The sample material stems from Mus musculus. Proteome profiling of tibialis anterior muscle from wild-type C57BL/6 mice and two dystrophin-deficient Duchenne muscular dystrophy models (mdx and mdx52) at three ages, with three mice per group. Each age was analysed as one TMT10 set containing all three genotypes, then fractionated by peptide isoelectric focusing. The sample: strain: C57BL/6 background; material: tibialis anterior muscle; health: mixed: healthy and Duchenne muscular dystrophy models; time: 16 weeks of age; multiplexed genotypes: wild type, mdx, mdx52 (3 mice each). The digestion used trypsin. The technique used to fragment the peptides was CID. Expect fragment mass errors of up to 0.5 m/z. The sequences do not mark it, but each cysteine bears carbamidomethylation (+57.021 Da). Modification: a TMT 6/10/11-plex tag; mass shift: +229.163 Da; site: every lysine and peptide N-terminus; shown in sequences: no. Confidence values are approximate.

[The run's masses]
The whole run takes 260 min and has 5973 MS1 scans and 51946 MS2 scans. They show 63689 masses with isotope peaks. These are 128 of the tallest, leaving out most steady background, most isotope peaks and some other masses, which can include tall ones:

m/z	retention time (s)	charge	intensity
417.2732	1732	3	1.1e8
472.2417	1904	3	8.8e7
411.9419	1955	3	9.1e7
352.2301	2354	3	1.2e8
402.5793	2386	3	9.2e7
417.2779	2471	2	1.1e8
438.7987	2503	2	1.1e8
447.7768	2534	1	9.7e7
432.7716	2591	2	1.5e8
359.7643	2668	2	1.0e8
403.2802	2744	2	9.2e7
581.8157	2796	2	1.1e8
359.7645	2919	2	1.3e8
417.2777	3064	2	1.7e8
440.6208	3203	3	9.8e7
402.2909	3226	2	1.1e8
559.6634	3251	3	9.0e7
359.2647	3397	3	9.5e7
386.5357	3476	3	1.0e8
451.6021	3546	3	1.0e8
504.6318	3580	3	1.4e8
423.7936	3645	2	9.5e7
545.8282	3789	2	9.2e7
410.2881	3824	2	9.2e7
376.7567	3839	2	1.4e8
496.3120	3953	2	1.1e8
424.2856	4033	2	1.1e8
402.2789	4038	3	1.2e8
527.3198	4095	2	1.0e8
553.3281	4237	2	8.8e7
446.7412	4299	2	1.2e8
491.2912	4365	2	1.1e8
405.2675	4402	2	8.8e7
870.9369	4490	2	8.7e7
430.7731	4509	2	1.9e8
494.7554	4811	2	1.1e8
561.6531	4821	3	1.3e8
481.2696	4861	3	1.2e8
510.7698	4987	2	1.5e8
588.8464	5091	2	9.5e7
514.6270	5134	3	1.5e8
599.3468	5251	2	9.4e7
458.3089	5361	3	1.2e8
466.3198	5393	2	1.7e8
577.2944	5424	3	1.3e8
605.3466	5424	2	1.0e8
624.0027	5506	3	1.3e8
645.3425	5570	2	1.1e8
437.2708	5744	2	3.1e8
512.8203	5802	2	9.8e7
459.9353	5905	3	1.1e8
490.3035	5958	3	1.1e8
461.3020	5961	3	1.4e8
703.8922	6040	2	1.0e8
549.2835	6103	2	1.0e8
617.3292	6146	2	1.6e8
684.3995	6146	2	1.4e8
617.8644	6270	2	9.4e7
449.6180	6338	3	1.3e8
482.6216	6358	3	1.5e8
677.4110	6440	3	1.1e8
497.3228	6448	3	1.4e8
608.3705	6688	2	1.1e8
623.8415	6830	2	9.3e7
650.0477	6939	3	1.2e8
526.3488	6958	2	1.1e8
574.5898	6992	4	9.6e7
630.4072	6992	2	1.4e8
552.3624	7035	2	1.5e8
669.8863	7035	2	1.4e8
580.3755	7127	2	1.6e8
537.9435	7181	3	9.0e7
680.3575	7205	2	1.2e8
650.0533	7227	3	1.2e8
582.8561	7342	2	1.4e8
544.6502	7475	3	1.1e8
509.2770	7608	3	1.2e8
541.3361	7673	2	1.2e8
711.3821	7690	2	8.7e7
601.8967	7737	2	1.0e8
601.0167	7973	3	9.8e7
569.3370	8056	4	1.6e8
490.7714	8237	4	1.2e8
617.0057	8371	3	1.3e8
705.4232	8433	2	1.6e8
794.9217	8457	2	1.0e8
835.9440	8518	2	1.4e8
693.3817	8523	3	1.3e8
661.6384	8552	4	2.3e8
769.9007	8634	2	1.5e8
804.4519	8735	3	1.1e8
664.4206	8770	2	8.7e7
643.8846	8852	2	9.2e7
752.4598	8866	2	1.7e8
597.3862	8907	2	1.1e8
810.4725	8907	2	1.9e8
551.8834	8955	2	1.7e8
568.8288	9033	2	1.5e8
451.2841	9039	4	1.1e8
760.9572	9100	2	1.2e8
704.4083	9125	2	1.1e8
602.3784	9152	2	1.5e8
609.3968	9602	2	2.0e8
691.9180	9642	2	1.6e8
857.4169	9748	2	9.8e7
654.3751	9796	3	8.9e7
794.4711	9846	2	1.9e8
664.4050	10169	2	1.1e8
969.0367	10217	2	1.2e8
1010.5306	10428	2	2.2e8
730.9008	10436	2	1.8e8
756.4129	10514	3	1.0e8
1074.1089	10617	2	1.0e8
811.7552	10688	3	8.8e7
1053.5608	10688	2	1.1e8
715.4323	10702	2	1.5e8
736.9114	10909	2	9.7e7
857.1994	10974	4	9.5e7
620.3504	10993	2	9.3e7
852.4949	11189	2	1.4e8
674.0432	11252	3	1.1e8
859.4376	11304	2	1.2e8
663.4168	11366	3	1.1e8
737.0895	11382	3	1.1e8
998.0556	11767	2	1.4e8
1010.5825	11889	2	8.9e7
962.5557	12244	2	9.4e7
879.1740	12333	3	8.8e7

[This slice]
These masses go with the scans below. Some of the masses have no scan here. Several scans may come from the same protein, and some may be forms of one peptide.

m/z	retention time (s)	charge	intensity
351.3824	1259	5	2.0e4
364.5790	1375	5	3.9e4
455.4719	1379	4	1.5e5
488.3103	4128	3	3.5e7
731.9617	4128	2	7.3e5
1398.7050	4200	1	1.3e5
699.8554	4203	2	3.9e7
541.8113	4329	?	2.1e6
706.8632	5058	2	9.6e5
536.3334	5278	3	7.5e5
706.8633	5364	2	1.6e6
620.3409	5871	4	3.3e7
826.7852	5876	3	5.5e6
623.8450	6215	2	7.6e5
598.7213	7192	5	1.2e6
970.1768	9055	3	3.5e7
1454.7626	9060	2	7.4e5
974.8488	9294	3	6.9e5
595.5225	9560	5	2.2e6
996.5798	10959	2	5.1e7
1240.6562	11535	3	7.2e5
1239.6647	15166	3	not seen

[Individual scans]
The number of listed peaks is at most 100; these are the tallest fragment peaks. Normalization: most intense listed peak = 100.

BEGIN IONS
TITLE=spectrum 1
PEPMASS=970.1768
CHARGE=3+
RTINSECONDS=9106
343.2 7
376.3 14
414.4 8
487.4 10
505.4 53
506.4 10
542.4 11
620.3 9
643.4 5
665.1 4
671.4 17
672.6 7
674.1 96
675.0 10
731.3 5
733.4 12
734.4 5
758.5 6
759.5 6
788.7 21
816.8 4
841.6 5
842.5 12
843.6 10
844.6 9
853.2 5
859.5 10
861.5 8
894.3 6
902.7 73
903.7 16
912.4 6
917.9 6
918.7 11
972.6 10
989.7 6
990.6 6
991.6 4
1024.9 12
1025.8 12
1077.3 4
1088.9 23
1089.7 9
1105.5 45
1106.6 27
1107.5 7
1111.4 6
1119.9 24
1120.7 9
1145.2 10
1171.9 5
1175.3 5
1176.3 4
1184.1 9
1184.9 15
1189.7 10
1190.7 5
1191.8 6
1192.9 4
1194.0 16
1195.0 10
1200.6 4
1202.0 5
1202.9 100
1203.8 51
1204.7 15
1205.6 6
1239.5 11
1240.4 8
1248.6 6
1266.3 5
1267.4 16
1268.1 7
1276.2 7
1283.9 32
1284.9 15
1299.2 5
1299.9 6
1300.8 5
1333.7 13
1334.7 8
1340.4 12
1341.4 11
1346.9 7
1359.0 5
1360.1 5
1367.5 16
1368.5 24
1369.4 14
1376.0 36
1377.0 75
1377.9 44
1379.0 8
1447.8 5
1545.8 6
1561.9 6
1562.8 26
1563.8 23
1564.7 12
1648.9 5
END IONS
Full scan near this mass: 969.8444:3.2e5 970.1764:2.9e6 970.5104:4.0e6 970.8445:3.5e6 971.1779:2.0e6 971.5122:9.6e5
Hits:
  LAQESTMDVENDKQQLDEK - very high
From: Myosin-1 (Myh1, Q5SX40)
Matched peaks:
1202.9 b17++
674.1 y7++
902.7 y11++
505.4 y2+
1105.5 b8+
1283.9 y18++
1106.6 b8+ M+1
1562.8 b12+
1119.9 y15++
1088.9 b15++
1563.8 b12+ M+1
788.7 y9++
671.4 b4+
1267.4 b18++
376.3 y1+
1333.7 b10+
1024.9 b14++
733.4 y4+
842.5 b6-NH3+
542.4 b3+
1145.2 b16++
487.4 y2-H2O+
972.6 b7-H2O+ or y6-NH3+
506.4 y2+ M+1
859.5 b6+
1184.1 y16++
620.3 y3+
414.4 b2+
861.5 y5+
1334.7 b10+ M+1
672.6 b4+ M+1
1346.9 y7+
343.2 b1+
758.5 b5+
989.7 y6+
734.4 y4+ M+1
1447.8 b11+
853.2 y10++
841.6 b6-H2O+

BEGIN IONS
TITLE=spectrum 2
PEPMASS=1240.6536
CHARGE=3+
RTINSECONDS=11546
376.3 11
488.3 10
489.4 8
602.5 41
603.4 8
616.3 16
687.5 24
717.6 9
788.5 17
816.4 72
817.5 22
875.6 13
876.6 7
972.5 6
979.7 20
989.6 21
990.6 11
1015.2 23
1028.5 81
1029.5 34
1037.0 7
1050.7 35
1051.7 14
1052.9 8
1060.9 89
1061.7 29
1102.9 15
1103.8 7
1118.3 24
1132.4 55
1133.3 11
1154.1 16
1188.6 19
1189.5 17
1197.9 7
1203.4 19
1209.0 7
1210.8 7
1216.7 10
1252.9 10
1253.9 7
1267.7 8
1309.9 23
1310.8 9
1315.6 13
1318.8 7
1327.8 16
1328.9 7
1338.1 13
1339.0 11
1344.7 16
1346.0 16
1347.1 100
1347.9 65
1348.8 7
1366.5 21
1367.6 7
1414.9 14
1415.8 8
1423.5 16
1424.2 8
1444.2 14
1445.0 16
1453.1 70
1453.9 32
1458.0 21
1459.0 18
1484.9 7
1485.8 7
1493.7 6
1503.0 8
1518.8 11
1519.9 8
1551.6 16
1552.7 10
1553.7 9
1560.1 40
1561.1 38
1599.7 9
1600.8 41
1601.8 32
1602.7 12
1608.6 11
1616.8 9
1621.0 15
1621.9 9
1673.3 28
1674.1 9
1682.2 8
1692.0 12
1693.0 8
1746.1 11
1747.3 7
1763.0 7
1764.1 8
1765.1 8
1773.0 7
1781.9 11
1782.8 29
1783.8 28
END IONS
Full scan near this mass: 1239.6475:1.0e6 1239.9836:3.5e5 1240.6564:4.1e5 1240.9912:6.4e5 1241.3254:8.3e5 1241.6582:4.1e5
Hits:
  EEQAEPDGTEVADKAAYLQNLNSADLLK - very high
From: Myosin-1 (Myh1, Q5SX40)
Matched peaks:
1347.1 y21++
1060.9 y15++
1028.5 b7+
816.4 b5+
1453.1 y23++
1132.4 b17++
1600.8 b13+
602.5 y3+
1560.1 b25++
1050.7 b16++
1029.5 b7+ M+1
1601.8 b13+ M+1
687.5 b4+
1118.3 y16++
1015.2 b15++
817.5 b5+ M+1
1458.0 y11+
1366.5 b21++
989.6 y7+
979.7 b14++
1203.4 y18++
1188.6 b18++
1459.0 y11+ M+1
788.5 y5+
1423.5 b22++
1154.1 y17++
1327.8 y10-NH3+
616.3 b3+
1344.7 y10+
1102.9 y8+
1621.0 y12+
875.6 y6+
1315.6 b10+
1692.0 y13+
376.3 y1+
990.6 y7+ M+1
1216.7 y9+
488.3 b2+
1252.9 b19++
1621.9 y12+ M+1
717.6 y4+
1616.8 y26++ or b26++
1693.0 y13+ M+1
1764.1 y14+ M+1
603.4 y3+ M+1
1267.7 y19++
1103.8 y8+ M+1
1763.0 y14+
876.6 y6+ M+1
1328.9 y10-NH3+ M+1

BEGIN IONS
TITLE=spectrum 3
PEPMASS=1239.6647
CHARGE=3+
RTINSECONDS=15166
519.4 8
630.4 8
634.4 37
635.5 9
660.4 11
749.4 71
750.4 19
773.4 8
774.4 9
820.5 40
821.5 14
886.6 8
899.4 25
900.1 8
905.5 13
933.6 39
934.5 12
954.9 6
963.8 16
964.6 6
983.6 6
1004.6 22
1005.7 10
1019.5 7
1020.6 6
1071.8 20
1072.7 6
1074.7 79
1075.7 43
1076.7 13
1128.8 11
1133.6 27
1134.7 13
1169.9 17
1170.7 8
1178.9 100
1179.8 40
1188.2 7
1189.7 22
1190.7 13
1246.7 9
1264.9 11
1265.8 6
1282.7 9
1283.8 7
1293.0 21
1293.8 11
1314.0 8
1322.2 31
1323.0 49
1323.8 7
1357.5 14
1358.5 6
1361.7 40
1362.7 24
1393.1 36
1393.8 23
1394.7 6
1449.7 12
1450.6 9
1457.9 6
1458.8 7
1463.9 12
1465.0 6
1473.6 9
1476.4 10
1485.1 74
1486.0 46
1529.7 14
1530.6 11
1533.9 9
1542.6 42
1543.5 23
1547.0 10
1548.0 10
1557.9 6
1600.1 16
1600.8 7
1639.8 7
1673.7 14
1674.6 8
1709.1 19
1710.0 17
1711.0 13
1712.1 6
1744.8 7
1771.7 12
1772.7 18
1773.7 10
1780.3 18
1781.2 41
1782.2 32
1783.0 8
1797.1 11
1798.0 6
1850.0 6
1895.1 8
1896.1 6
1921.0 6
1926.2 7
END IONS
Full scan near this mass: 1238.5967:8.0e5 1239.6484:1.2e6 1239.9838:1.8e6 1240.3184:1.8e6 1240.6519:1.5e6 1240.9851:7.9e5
Hits:
  AAFVIQQSGFSVFVVGVADVDYNELANIASK - low
  LVNTGGYTGRVCVM[Oxidation]TKVLCLSSQNNNK - very low
The evidence is split between these peptides.
From: Collagen alpha-1(XII) chain (Col12a1, Q60847), if the peptide is right
Matched peaks, taking the likeliest candidate:
1074.7 y8+ or b8+
1322.2 y23++ or b23++
1709.1 y30++
1600.1 y28++
1673.7 y29++
905.5 b15++
1449.7 y11-NH3+
1450.6 y11-NH3+ M+1
630.4 y4-NH3+
1170.7 y9-H2O+
519.4 b3+
1850.0 b16-NH3+
983.6 b17++
954.9 y16++

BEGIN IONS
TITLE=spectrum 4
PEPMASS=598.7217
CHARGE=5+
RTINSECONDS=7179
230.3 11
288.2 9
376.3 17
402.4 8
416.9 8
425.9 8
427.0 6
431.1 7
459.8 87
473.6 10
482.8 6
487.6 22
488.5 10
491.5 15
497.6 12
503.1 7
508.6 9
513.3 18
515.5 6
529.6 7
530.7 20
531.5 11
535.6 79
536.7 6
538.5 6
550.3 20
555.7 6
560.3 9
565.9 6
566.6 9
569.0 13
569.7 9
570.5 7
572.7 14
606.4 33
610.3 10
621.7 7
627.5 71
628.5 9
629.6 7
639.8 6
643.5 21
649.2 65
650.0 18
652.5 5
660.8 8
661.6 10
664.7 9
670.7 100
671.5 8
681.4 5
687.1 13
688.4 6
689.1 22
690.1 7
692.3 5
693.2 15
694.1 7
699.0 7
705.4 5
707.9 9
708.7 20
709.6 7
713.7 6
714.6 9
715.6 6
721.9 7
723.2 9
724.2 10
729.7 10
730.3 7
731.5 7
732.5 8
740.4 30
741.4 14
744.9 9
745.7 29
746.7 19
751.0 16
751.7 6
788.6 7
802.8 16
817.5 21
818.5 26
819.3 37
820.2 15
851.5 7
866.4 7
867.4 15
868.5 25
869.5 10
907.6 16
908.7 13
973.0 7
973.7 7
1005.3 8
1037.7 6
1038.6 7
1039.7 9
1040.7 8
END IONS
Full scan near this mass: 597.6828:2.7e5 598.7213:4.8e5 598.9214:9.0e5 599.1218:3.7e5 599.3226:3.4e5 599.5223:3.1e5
Hits:
  KKMEGDLNEM[Oxidation]EIQLNHSNR - very high
From: Myosin-1 (Myh1, Q5SX40) (or a close relative)
Matched peaks:
670.7 b11+++
627.5 y5+ or b10+++
740.4 y6+
745.7 b7++
868.5 y7+
689.1 b6++
513.3 y4+
376.3 y3+
802.8 b8++
751.0 y12++ or b13+++
867.4 b9++
491.5 y8++
741.4 y6+ M+1
869.5 y7+ M+1
610.3 y5-NH3+
1005.3 b11++
851.5 y7-NH3+
555.7 y9++

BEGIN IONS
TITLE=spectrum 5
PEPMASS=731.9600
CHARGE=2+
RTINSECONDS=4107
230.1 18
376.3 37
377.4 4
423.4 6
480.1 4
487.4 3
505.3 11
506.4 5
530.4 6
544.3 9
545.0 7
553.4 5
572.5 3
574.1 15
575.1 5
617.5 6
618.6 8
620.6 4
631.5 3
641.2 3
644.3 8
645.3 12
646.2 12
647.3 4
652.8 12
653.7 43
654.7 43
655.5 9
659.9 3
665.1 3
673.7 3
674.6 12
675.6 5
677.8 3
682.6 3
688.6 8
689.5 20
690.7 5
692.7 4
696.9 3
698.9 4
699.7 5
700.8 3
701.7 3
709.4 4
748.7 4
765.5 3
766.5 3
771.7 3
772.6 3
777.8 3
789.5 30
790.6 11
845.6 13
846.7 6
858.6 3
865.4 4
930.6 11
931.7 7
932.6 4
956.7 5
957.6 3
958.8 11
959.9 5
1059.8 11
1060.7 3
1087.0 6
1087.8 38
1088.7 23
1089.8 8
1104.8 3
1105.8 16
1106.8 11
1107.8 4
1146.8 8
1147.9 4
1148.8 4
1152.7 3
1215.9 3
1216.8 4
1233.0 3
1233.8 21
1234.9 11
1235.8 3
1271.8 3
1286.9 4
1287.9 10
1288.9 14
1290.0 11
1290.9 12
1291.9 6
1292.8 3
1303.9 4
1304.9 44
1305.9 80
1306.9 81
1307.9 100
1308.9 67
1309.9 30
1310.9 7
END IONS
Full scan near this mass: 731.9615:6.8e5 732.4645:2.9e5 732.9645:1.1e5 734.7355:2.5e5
Hits:
  SKGNLEK - high
From: Myosin-1 (Myh1, Q5SX40)
Matched peaks:
1087.8 b6+
376.3 y1+
789.5 y5+
1088.7 b6+ M+1
574.1 y6++
845.6 b4+
674.6 b2+
505.3 y2+
958.8 b5+
790.6 y5+ M+1
1059.8 a6+
1146.8 y6+
618.6 y3+
846.7 b4+ M+1
675.6 b2+ M+1
959.9 b5+ M+1
506.4 y2+ M+1
377.4 y1+ M+1
1147.9 y6+ M+1
487.4 y2-H2O+

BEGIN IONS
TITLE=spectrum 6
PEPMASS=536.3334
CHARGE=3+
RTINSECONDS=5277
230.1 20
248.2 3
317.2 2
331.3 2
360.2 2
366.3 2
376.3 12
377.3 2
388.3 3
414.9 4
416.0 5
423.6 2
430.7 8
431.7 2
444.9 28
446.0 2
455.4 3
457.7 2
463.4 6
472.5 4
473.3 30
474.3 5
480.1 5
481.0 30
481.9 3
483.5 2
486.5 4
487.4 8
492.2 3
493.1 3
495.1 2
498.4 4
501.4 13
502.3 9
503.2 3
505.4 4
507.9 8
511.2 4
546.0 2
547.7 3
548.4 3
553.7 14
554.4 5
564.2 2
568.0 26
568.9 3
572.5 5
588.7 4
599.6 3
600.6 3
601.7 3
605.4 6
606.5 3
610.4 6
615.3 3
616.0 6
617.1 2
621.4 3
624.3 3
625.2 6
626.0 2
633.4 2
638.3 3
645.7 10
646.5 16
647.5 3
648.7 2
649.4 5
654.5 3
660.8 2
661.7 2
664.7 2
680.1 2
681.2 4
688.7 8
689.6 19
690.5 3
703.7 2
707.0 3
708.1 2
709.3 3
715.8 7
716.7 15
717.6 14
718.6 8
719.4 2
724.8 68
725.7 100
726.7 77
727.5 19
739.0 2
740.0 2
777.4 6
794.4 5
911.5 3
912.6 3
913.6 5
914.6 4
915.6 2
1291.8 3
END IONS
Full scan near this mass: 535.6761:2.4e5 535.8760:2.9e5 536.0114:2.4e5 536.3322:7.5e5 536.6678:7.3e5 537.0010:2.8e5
Hits:
  SANFQKPK - high
From: Myosin-2 (Myh2, G3UW82)
Matched peaks:
473.3 y2+
568.0 b6++
553.7 y5++
376.3 y1+
645.7 y7++
777.4 b5+
649.4 b4+
388.3 b2+
377.3 y1+ M+1
317.2 b1+
360.2 a2+

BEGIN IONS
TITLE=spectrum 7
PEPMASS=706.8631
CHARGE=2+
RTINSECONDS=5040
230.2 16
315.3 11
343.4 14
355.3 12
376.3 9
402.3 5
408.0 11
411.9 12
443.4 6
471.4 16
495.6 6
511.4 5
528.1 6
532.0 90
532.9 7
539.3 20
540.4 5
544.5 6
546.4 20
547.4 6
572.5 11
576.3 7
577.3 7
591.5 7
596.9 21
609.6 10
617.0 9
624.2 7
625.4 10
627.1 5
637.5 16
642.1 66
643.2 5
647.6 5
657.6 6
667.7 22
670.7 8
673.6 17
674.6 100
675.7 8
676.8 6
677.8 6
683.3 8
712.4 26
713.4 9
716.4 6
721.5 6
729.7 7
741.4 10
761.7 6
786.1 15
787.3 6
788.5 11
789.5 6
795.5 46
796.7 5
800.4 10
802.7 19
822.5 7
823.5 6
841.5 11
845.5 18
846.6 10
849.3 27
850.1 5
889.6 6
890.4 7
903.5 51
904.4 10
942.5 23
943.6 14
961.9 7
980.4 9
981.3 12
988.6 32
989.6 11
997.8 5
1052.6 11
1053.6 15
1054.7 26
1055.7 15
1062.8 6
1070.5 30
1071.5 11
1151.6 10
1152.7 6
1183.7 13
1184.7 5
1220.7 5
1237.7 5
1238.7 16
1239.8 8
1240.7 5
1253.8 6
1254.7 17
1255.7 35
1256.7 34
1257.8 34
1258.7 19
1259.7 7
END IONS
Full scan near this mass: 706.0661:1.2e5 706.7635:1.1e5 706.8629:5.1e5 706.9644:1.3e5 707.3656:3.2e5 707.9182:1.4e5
Hits:
  LQTESGE[Methyl]YSR - high
From: Myosin-1 (Myh1, Q5SX40)
Matched peaks:
988.6 b7+
1070.5 y9+
712.4 y6+
942.5 y8+
845.5 b6+
471.4 b2+
1238.7 b9+
343.4 b1+
943.6 y8+ M+1
572.5 b3+
1071.5 y9+ M+1
989.6 b7+ M+1
788.5 b5+
315.3 a1+
841.5 y7+
1151.6 b8+
846.6 b6+ M+1
625.4 y5+
713.4 y6+ M+1
1239.8 b9+ M+1
1152.7 b8+ M+1
789.5 b5+ M+1
544.5 a3+
443.4 a2+
1220.7 b9-H2O+

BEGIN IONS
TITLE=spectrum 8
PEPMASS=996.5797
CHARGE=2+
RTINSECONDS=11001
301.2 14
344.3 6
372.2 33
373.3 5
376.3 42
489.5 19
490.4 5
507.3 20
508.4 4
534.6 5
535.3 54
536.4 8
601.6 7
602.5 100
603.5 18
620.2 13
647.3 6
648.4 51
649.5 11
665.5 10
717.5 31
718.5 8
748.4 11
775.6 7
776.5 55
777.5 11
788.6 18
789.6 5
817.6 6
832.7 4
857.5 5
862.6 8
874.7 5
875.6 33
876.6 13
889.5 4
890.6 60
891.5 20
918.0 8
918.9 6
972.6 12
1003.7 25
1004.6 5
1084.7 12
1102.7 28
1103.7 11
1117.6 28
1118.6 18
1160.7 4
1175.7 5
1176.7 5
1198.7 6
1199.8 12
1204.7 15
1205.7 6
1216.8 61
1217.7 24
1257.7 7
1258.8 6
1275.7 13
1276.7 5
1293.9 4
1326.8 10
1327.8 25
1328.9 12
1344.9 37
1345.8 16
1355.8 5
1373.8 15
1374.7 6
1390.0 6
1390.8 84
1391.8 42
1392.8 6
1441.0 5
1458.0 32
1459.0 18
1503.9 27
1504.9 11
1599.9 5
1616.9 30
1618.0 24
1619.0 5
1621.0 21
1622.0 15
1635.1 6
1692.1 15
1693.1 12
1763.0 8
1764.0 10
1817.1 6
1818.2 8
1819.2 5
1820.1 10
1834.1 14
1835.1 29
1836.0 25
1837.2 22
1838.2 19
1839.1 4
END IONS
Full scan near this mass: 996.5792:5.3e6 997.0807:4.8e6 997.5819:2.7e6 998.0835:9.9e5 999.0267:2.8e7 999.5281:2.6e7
Relative to scan 2, this peptide measures about 1727.79 Da lighter. Shared peaks include scan 2's y5+, y6+, y8+, y9+, y10+, y11+, y12+ and y13+.
Hits:
  AAYLQNLNSADLLK - very high
From: Myosin-1 (Myh1, Q5SX40)
Matched peaks:
602.5 y3+
1390.8 b11+
1216.8 y9+
890.6 b6+
776.5 b5+
535.3 b3+
648.4 b4+
376.3 y1+
1391.8 b11+ M+1
1344.9 y10+
372.2 b2+
875.6 y6+
1458.0 y11+
717.5 y4+
1616.9 b13+
1102.7 y8+
1117.6 b8+
1503.9 b12+
1003.7 b7+
1327.8 y10-NH3+
1217.7 y9+ M+1
1618.0 b13+ M+1
1621.0 y12+
891.5 b6+ M+1
507.3 a3+
489.5 y2+
1118.6 b8+ M+1
788.6 y5+
603.5 y3+ M+1
1459.0 y11+ M+1
1345.8 y10+ M+1
1622.0 y12+ M+1
1204.7 b9+
1373.8 b11-NH3+
1692.1 y13+
301.2 b1+
876.6 y6+ M+1
1275.7 b10+
1328.9 y10-NH3+ M+1
1199.8 y9-NH3+
1693.1 y13+ M+1
972.6 y7-NH3+
1084.7 y8-H2O+
1504.9 b12+ M+1
777.5 b5+ M+1
649.5 b4+ M+1
1103.7 y8+ M+1
1326.8 y10-H2O+
536.4 b3+ M+1
862.6 a6+
718.5 y4+ M+1
1257.7 b10-H2O+
344.3 a2+
1374.7 b11-NH3+ M+1
1205.7 b9+ M+1
1198.7 y9-H2O+
1441.0 y11-NH3+
1004.6 b7+ M+1
1276.7 b10+ M+1
1599.9 b13-NH3+
789.6 y5+ M+1
373.3 b2+ M+1
490.4 y2+ M+1
1176.7 a9+

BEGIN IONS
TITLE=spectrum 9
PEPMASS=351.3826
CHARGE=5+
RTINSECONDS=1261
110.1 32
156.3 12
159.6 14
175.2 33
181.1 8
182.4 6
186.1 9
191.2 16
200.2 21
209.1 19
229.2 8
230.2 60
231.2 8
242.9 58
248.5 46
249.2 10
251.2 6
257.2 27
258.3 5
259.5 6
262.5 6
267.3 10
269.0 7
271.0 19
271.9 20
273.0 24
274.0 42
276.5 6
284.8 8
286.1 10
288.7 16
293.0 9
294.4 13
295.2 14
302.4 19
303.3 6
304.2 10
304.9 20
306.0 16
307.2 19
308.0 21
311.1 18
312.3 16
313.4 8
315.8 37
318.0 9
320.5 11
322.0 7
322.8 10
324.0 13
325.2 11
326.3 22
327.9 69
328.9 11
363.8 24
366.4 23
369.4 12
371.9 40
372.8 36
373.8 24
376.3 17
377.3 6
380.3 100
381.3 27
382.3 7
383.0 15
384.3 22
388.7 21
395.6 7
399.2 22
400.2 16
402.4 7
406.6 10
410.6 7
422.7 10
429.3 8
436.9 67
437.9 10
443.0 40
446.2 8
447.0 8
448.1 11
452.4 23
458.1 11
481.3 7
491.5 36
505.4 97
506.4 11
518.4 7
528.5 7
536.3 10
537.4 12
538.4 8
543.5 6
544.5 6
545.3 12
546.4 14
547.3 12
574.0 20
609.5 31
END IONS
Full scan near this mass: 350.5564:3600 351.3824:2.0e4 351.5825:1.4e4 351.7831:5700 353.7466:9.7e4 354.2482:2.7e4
Hits:
  ERDELHHAHSHR - very high
From: Histidine rich calcium binding protein (Hrc, G5E8J6)
Matched peaks:
380.3 b4++
505.4 b6++
436.9 b5++
315.8 b3++
175.2 y1+
110.1 imm. H
609.5 b8++
399.2 y3+
574.0 b7++
536.3 y4+

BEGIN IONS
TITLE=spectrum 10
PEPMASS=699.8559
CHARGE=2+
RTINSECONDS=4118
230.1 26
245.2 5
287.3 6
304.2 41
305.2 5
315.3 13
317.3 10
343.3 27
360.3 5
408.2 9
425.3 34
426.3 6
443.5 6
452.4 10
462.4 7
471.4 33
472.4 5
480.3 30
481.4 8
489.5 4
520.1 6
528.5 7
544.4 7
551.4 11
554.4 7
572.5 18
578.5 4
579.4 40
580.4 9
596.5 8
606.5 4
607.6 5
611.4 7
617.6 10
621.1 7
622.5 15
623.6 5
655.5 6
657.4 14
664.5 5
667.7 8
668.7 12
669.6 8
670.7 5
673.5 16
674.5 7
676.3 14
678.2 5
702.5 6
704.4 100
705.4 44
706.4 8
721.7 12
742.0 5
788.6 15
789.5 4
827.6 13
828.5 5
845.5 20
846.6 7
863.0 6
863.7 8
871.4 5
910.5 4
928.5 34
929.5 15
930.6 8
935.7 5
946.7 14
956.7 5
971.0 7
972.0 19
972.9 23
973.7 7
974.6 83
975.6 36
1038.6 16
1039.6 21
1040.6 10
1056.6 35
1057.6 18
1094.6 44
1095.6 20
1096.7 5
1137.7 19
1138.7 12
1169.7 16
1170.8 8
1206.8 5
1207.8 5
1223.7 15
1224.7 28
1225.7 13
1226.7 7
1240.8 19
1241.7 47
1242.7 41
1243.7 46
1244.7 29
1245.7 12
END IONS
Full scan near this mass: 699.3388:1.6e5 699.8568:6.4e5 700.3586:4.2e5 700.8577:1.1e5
Against scan 7, the neutral mass is about 14.01 Da lighter. The peaks in common include scan 7's b1+, b2+, b3+, b5+ and b6+. Moved by the same mass: that scan's b7+ to 974.6, b8+ to 1137.7, b9+ to 1224.7, y5+ to 611.4, y8+ to 928.5.
Hits:
  LQTESGEYSR - very high
From: Myosin-1 (Myh1, Q5SX40)
Matched peaks:
974.6 b7+
975.6 b7+ M+1
1056.6 y9+
425.3 y3+
928.5 y8+
471.4 b2+
1224.7 b9+
343.3 b1+
845.5 b6+
1137.7 b8+
572.5 b3+
1057.6 y9+ M+1
673.5 a4+
788.6 b5+
929.5 y8+ M+1
315.3 a1+
827.6 b6-H2O+ or y7+
1225.7 b9+ M+1
1138.7 b8+ M+1
408.2 y3-NH3+
611.4 y5+
544.4 a3+
846.6 b6+ M+1
426.3 y3+ M+1
443.5 a2+
1206.8 b9-H2O+
956.7 b7-H2O+
245.2 y2-NH3+
1207.8 b9-H2O+ M+1
472.4 b2+ M+1
789.5 b5+ M+1
910.5 y8-H2O+

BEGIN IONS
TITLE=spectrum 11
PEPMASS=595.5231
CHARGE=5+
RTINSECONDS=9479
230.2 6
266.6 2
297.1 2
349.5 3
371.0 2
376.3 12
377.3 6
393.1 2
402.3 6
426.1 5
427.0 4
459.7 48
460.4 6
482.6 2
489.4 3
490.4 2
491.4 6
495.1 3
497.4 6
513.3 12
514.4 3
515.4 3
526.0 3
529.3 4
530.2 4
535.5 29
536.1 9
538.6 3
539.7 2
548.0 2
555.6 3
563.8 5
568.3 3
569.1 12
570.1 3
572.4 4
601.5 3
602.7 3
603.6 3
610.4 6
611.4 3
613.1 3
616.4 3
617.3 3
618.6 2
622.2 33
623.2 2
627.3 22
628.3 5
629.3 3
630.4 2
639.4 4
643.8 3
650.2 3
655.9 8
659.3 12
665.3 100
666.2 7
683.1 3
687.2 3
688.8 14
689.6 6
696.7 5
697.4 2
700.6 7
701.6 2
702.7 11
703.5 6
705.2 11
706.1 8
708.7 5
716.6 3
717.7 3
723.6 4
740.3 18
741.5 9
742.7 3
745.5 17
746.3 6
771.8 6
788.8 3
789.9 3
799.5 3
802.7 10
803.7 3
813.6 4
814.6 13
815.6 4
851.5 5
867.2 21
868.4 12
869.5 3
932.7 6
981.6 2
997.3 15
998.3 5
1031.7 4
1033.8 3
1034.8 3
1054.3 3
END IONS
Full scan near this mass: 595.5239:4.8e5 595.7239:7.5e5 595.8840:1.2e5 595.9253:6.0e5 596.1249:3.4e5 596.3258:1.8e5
Compared with scan 4, this peptide measures about 15.99 Da lighter. Recurring here: that scan's b6++, b8++, b9++, y3+, y4+, y6+ and y7+. Shifted by that mass, divided by the ion's charge: scan 4's b11++ to 997.3, b11+++ to 665.3.
Hits:
  KKMEGDLNEMEIQLNHSNR - very high
From: Myosin-1 (Myh1, Q5SX40) (or a close relative)
Matched peaks:
665.3 b11+++
622.2 b10+++
627.3 y5+
867.2 b9++
740.3 y6+
745.5 b7++ or b13+++
997.3 b11++
688.8 b6++
868.4 y7+
376.3 y3+
513.3 y4+
702.7 b12+++
802.7 b8++
741.5 y6+ M+1
628.3 y5+ M+1
514.4 y4+ M+1
869.5 y7+ M+1
981.6 y8+

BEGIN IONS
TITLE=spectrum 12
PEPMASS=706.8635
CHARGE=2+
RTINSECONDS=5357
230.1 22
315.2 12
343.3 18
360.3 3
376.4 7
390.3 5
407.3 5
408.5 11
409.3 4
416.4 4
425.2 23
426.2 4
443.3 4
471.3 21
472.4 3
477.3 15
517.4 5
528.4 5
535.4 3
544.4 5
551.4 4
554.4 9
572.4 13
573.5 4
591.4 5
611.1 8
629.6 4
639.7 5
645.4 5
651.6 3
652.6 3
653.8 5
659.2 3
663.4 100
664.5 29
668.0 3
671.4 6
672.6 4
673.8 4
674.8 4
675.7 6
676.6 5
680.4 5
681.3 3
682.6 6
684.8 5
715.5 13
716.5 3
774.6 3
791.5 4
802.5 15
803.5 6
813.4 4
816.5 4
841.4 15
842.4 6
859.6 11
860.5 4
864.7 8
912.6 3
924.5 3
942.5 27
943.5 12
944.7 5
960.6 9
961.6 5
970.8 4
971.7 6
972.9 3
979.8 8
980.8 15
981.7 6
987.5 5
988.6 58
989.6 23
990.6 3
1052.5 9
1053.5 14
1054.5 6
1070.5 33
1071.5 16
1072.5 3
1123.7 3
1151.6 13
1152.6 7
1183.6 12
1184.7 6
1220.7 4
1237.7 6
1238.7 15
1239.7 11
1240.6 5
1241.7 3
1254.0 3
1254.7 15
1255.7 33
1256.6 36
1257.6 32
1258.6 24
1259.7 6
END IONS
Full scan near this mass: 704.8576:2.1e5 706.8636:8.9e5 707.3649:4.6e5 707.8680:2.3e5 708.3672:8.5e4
The same precursor as scan 7, but 5 min later. A modification may sit on another residue here, which would move the fragments between the two sites. Recurring here: that scan's b2+, b3+, b7+, b8+, b9+, y7+, y8+ and y9+.
Hits:
  LQTE[Methyl]SGEYSR - high
From: Myosin-1 (Myh1, Q5SX40)
Matched peaks:
988.6 b7+
1070.5 y9+
942.5 y8+
425.2 y3+
989.6 b7+ M+1
471.3 b2+
343.3 b1+
1071.5 y9+ M+1
802.5 b5+
841.4 y7+
1238.7 b9+
1053.5 y9-NH3+
1151.6 b8+
572.4 b3+
715.5 b4+
943.5 y8+ M+1
315.2 a1+
859.6 b6+
1239.7 b9+ M+1
960.6 a7+
1052.5 y9-H2O+
554.4 b3-H2O+ or y4+
1152.6 b8+ M+1
803.5 b5+ M+1
842.4 y7+ M+1
1054.5 y9-NH3+ M+1
544.4 a3+
407.3 y3-H2O+
680.4 y6-H2O+
426.2 y3+ M+1
860.5 b6+ M+1
1220.7 b9-H2O+
443.3 a2+
573.5 b3+ M+1
716.5 b4+ M+1
472.4 b2+ M+1
924.5 y8-H2O+
1123.7 a8+

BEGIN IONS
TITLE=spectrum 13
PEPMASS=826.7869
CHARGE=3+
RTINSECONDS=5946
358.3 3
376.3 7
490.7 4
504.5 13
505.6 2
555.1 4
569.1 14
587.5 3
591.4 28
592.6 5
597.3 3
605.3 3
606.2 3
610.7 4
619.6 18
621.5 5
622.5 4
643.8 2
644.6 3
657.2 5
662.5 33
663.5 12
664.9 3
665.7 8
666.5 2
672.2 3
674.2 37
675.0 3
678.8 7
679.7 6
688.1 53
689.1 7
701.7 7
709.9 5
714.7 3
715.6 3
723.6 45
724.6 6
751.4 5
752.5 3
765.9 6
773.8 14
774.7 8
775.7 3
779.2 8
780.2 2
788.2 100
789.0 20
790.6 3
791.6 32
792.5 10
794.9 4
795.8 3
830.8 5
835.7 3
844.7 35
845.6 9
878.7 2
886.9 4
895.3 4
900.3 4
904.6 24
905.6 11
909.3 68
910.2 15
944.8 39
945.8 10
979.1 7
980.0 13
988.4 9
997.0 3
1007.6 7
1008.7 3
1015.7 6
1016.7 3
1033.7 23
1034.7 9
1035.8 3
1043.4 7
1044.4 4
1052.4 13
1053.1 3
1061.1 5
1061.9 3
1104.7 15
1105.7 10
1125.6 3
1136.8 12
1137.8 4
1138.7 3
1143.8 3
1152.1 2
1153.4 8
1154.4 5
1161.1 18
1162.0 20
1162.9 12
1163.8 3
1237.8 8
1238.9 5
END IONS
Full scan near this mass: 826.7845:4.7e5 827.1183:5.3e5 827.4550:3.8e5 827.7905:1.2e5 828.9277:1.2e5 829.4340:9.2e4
Hits:
  QKYEETHAELEASQK - very high
From: Myosin-1 (Myh1, Q5SX40) (or a close relative)
Matched peaks:
788.2 b9++
909.3 b11++
688.1 b7++
723.6 b8++
944.8 b12++
844.7 b10++
662.5 y4+
791.6 y5+
591.4 y3+
904.6 y6+
1033.7 y7+
619.6 b6++
1104.7 y8+
569.1 b5++
504.5 y2+
1052.4 b14++ or y14-H2O++
1136.8 b5+
663.5 y4+ M+1
905.6 y6+ M+1
1105.7 y8+ M+1
792.5 y5+ M+1
988.4 b13++
1034.7 y7+ M+1
779.2 b9-H2O++
1237.8 b6+
376.3 y1+
592.6 y3+ M+1
1238.9 b6+ M+1
621.5 y9++
1137.8 b5+ M+1
878.7 b3+
505.6 y2+ M+1

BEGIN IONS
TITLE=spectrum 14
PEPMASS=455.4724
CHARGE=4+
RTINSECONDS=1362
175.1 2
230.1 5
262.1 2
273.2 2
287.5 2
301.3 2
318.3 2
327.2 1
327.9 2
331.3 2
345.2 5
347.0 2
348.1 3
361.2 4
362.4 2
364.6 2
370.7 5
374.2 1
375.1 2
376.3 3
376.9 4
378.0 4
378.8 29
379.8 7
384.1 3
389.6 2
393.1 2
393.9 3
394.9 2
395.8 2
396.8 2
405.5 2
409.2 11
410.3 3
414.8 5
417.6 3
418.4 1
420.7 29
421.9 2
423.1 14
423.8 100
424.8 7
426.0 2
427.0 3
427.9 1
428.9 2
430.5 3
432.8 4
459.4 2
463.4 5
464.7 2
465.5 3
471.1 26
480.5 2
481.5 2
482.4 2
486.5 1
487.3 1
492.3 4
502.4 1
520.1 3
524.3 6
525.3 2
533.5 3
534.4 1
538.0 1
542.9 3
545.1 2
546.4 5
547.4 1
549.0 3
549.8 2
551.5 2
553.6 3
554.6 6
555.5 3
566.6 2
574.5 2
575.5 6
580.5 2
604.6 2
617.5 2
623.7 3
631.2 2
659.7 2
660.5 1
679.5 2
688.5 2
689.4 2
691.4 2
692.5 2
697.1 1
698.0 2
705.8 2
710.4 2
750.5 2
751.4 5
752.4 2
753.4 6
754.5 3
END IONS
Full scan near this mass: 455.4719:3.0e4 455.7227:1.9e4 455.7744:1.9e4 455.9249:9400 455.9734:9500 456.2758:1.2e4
Hits:
  DRGHREEGEDFSR - very high
From: Histidine rich calcium binding protein (Hrc, G5E8J6)
Matched peaks:
420.7 y7++
471.1 b10+++
409.2 y3+
524.3 y4+
345.2 b1+
410.3 y3+ M+1
525.3 y4+ M+1
710.4 y6+
262.1 y2+
175.1 y1+

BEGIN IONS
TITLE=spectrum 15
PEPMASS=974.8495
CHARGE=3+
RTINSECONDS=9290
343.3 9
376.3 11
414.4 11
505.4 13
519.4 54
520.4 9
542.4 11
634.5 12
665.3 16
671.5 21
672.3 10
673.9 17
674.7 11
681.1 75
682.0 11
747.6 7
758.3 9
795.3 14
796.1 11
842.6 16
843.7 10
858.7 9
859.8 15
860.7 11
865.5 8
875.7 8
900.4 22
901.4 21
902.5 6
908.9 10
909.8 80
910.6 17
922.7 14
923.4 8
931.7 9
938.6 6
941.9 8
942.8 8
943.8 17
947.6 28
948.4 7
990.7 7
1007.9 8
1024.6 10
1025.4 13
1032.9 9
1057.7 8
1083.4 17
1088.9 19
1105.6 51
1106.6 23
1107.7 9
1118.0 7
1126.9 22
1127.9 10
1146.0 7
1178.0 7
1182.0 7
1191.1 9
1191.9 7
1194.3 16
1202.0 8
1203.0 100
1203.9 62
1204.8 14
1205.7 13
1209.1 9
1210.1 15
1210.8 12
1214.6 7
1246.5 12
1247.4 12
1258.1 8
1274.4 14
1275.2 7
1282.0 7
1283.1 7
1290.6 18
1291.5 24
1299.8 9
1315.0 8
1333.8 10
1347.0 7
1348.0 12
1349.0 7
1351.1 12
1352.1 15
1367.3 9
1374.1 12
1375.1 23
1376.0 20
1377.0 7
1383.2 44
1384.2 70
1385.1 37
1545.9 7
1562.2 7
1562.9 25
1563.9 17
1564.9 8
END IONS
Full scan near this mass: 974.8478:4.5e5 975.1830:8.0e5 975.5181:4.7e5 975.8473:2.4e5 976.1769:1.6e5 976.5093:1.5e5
Compared with scan 1, the neutral mass is about 14.02 Da heavier. The peaks in common include scan 1's b5+, b8+, b10+, b12+, b14++, b15++, b17++ and y1+. Shifted by that mass, divided by the ion's charge: that scan's b18++ to 1274.4, y2+ to 519.4, y3+ to 634.5, y4+ to 747.6, y5+ to 875.7.
Hits:
  LAQESTMDVENDKQQLDE[Methyl]K - high
  LAQESTMDVENDKQQLD[Methyl]EK - very low
Same sequence; the site is what is uncertain.
From: Myosin-1 (Myh1, Q5SX40)
Matched peaks, taking the likeliest candidate:
1203.0 b17++
909.8 y11++
681.1 y7++
519.4 y2+
1105.6 b8+
1562.9 b12+
1106.6 b8+ M+1
1126.9 y15++
671.5 b4+
1088.9 b15++
1290.6 y18++
1563.9 b12+ M+1
1083.4 y14++
842.6 b6-NH3+
1274.4 b18++
634.5 y3+
376.3 y1+
542.4 b3+
414.4 b2+
1333.8 b10+
1024.6 b14++
672.3 b4+ M+1
843.7 b6-NH3+ M+1
520.4 y2+ M+1
1032.9 y13++
343.3 b1+
758.3 b5+
1191.1 y16++
875.7 y5+
747.6 y4+
990.7 b7+

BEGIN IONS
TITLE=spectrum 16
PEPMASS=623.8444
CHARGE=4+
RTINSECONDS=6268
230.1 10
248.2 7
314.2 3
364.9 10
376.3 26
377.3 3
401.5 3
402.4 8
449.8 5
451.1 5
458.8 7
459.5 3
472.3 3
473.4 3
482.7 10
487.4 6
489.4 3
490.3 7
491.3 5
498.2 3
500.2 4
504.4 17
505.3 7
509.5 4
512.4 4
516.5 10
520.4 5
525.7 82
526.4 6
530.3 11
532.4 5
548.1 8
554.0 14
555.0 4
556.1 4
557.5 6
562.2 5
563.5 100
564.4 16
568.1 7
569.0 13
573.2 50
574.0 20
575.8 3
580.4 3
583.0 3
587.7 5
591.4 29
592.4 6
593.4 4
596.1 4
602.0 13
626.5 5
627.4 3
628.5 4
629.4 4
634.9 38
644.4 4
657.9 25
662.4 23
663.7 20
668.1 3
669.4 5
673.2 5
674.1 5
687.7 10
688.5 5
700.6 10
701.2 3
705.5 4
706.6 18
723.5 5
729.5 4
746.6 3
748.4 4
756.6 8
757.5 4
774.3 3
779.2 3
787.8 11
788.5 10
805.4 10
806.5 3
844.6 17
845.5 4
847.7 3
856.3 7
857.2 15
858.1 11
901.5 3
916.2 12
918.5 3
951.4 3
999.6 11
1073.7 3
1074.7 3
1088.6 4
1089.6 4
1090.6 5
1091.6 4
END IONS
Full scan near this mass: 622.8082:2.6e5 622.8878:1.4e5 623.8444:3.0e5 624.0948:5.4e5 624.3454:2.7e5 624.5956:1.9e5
Relative to scan 13, the neutral mass is about 14.01 Da heavier. The peaks in common include scan 13's b5++, b9++, b10++, y1+, y2+, y3+ and y4+. Shifted by that mass, divided by the ion's charge: scan 13's b11++ to 916.2, y5+ to 805.4, y6+ to 918.5.
Hits:
  QKYEETHAELE[Methyl]ASQK - high
From: Myosin-1 (Myh1, Q5SX40) (or a close relative)
Matched peaks:
563.5 b10+++
525.7 b9+++
634.9 b12+++
591.4 y3+
376.3 y1+
662.4 y4+
663.7 b13+++
706.6 b14+++ or y14-H2O+++
844.6 b10++
504.4 y2+
569.0 b5++
916.2 b11++
787.8 b9++
805.4 y5+
482.7 b8+++
505.3 y2+ M+1
592.4 y3+ M+1
644.4 y4-H2O+
377.3 y1+ M+1
806.5 y5+ M+1
901.5 y6-NH3+
918.5 y6+

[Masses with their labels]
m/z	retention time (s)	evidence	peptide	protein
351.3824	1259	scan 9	ERDELHHAHSHR	Hrc
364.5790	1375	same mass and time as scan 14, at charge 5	DRGHREEGEDFSR	Hrc
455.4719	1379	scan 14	DRGHREEGEDFSR	Hrc
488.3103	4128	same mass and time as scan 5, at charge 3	SKGNLEK	Myh1
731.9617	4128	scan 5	SKGNLEK	Myh1
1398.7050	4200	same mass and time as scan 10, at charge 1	LQTESGEYSR	Myh1
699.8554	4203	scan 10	LQTESGEYSR	Myh1
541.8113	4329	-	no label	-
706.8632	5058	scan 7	LQTESGE[Methyl]YSR	Myh1
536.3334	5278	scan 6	SANFQKPK	Myh2
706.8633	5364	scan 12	LQTE[Methyl]SGEYSR	Myh1
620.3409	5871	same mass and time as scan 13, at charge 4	QKYEETHAELEASQK	Myh1 (or a close relative)
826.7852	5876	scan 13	QKYEETHAELEASQK	Myh1 (or a close relative)
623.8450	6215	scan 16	QKYEETHAELE[Methyl]ASQK	Myh1 (or a close relative)
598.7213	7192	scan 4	KKMEGDLNEM[Oxidation]EIQLNHSNR	Myh1 (or a close relative)
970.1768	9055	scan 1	LAQESTMDVENDKQQLDEK	Myh1
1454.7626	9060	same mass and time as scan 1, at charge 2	LAQESTMDVENDKQQLDEK	Myh1
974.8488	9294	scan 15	LAQESTMDVENDKQQLDE[Methyl]K (site uncertain)	Myh1
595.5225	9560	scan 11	KKMEGDLNEMEIQLNHSNR	Myh1 (or a close relative)
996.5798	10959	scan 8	AAYLQNLNSADLLK	Myh1
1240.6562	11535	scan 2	EEQAEPDGTEVADKAAYLQNLNSADLLK	Myh1
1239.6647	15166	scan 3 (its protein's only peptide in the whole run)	AAFVIQQSGFSVFVVGVADVDYNELANIASK (uncertain)	Col12a1, if the peptide is right (rests on one peptide)

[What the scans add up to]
- Scans 1, 2, 4, 5, 7, 8, 10, 11, 12, 13, 15 and 16: 7 peptides of Myosin-1 (Myh1, Q5SX40). These scans cover residues 373-400, 1068-1086, 1248-1254, 1287-1296, 1465-1479 and 1623-1641 of its 1942 residues. 2 of the peptides could also come from a close relative.
- Scans 9 and 14: 2 peptides of Histidine rich calcium binding protein (Hrc, G5E8J6). These scans cover residues 70-82 and 203-214 of its 738 residues.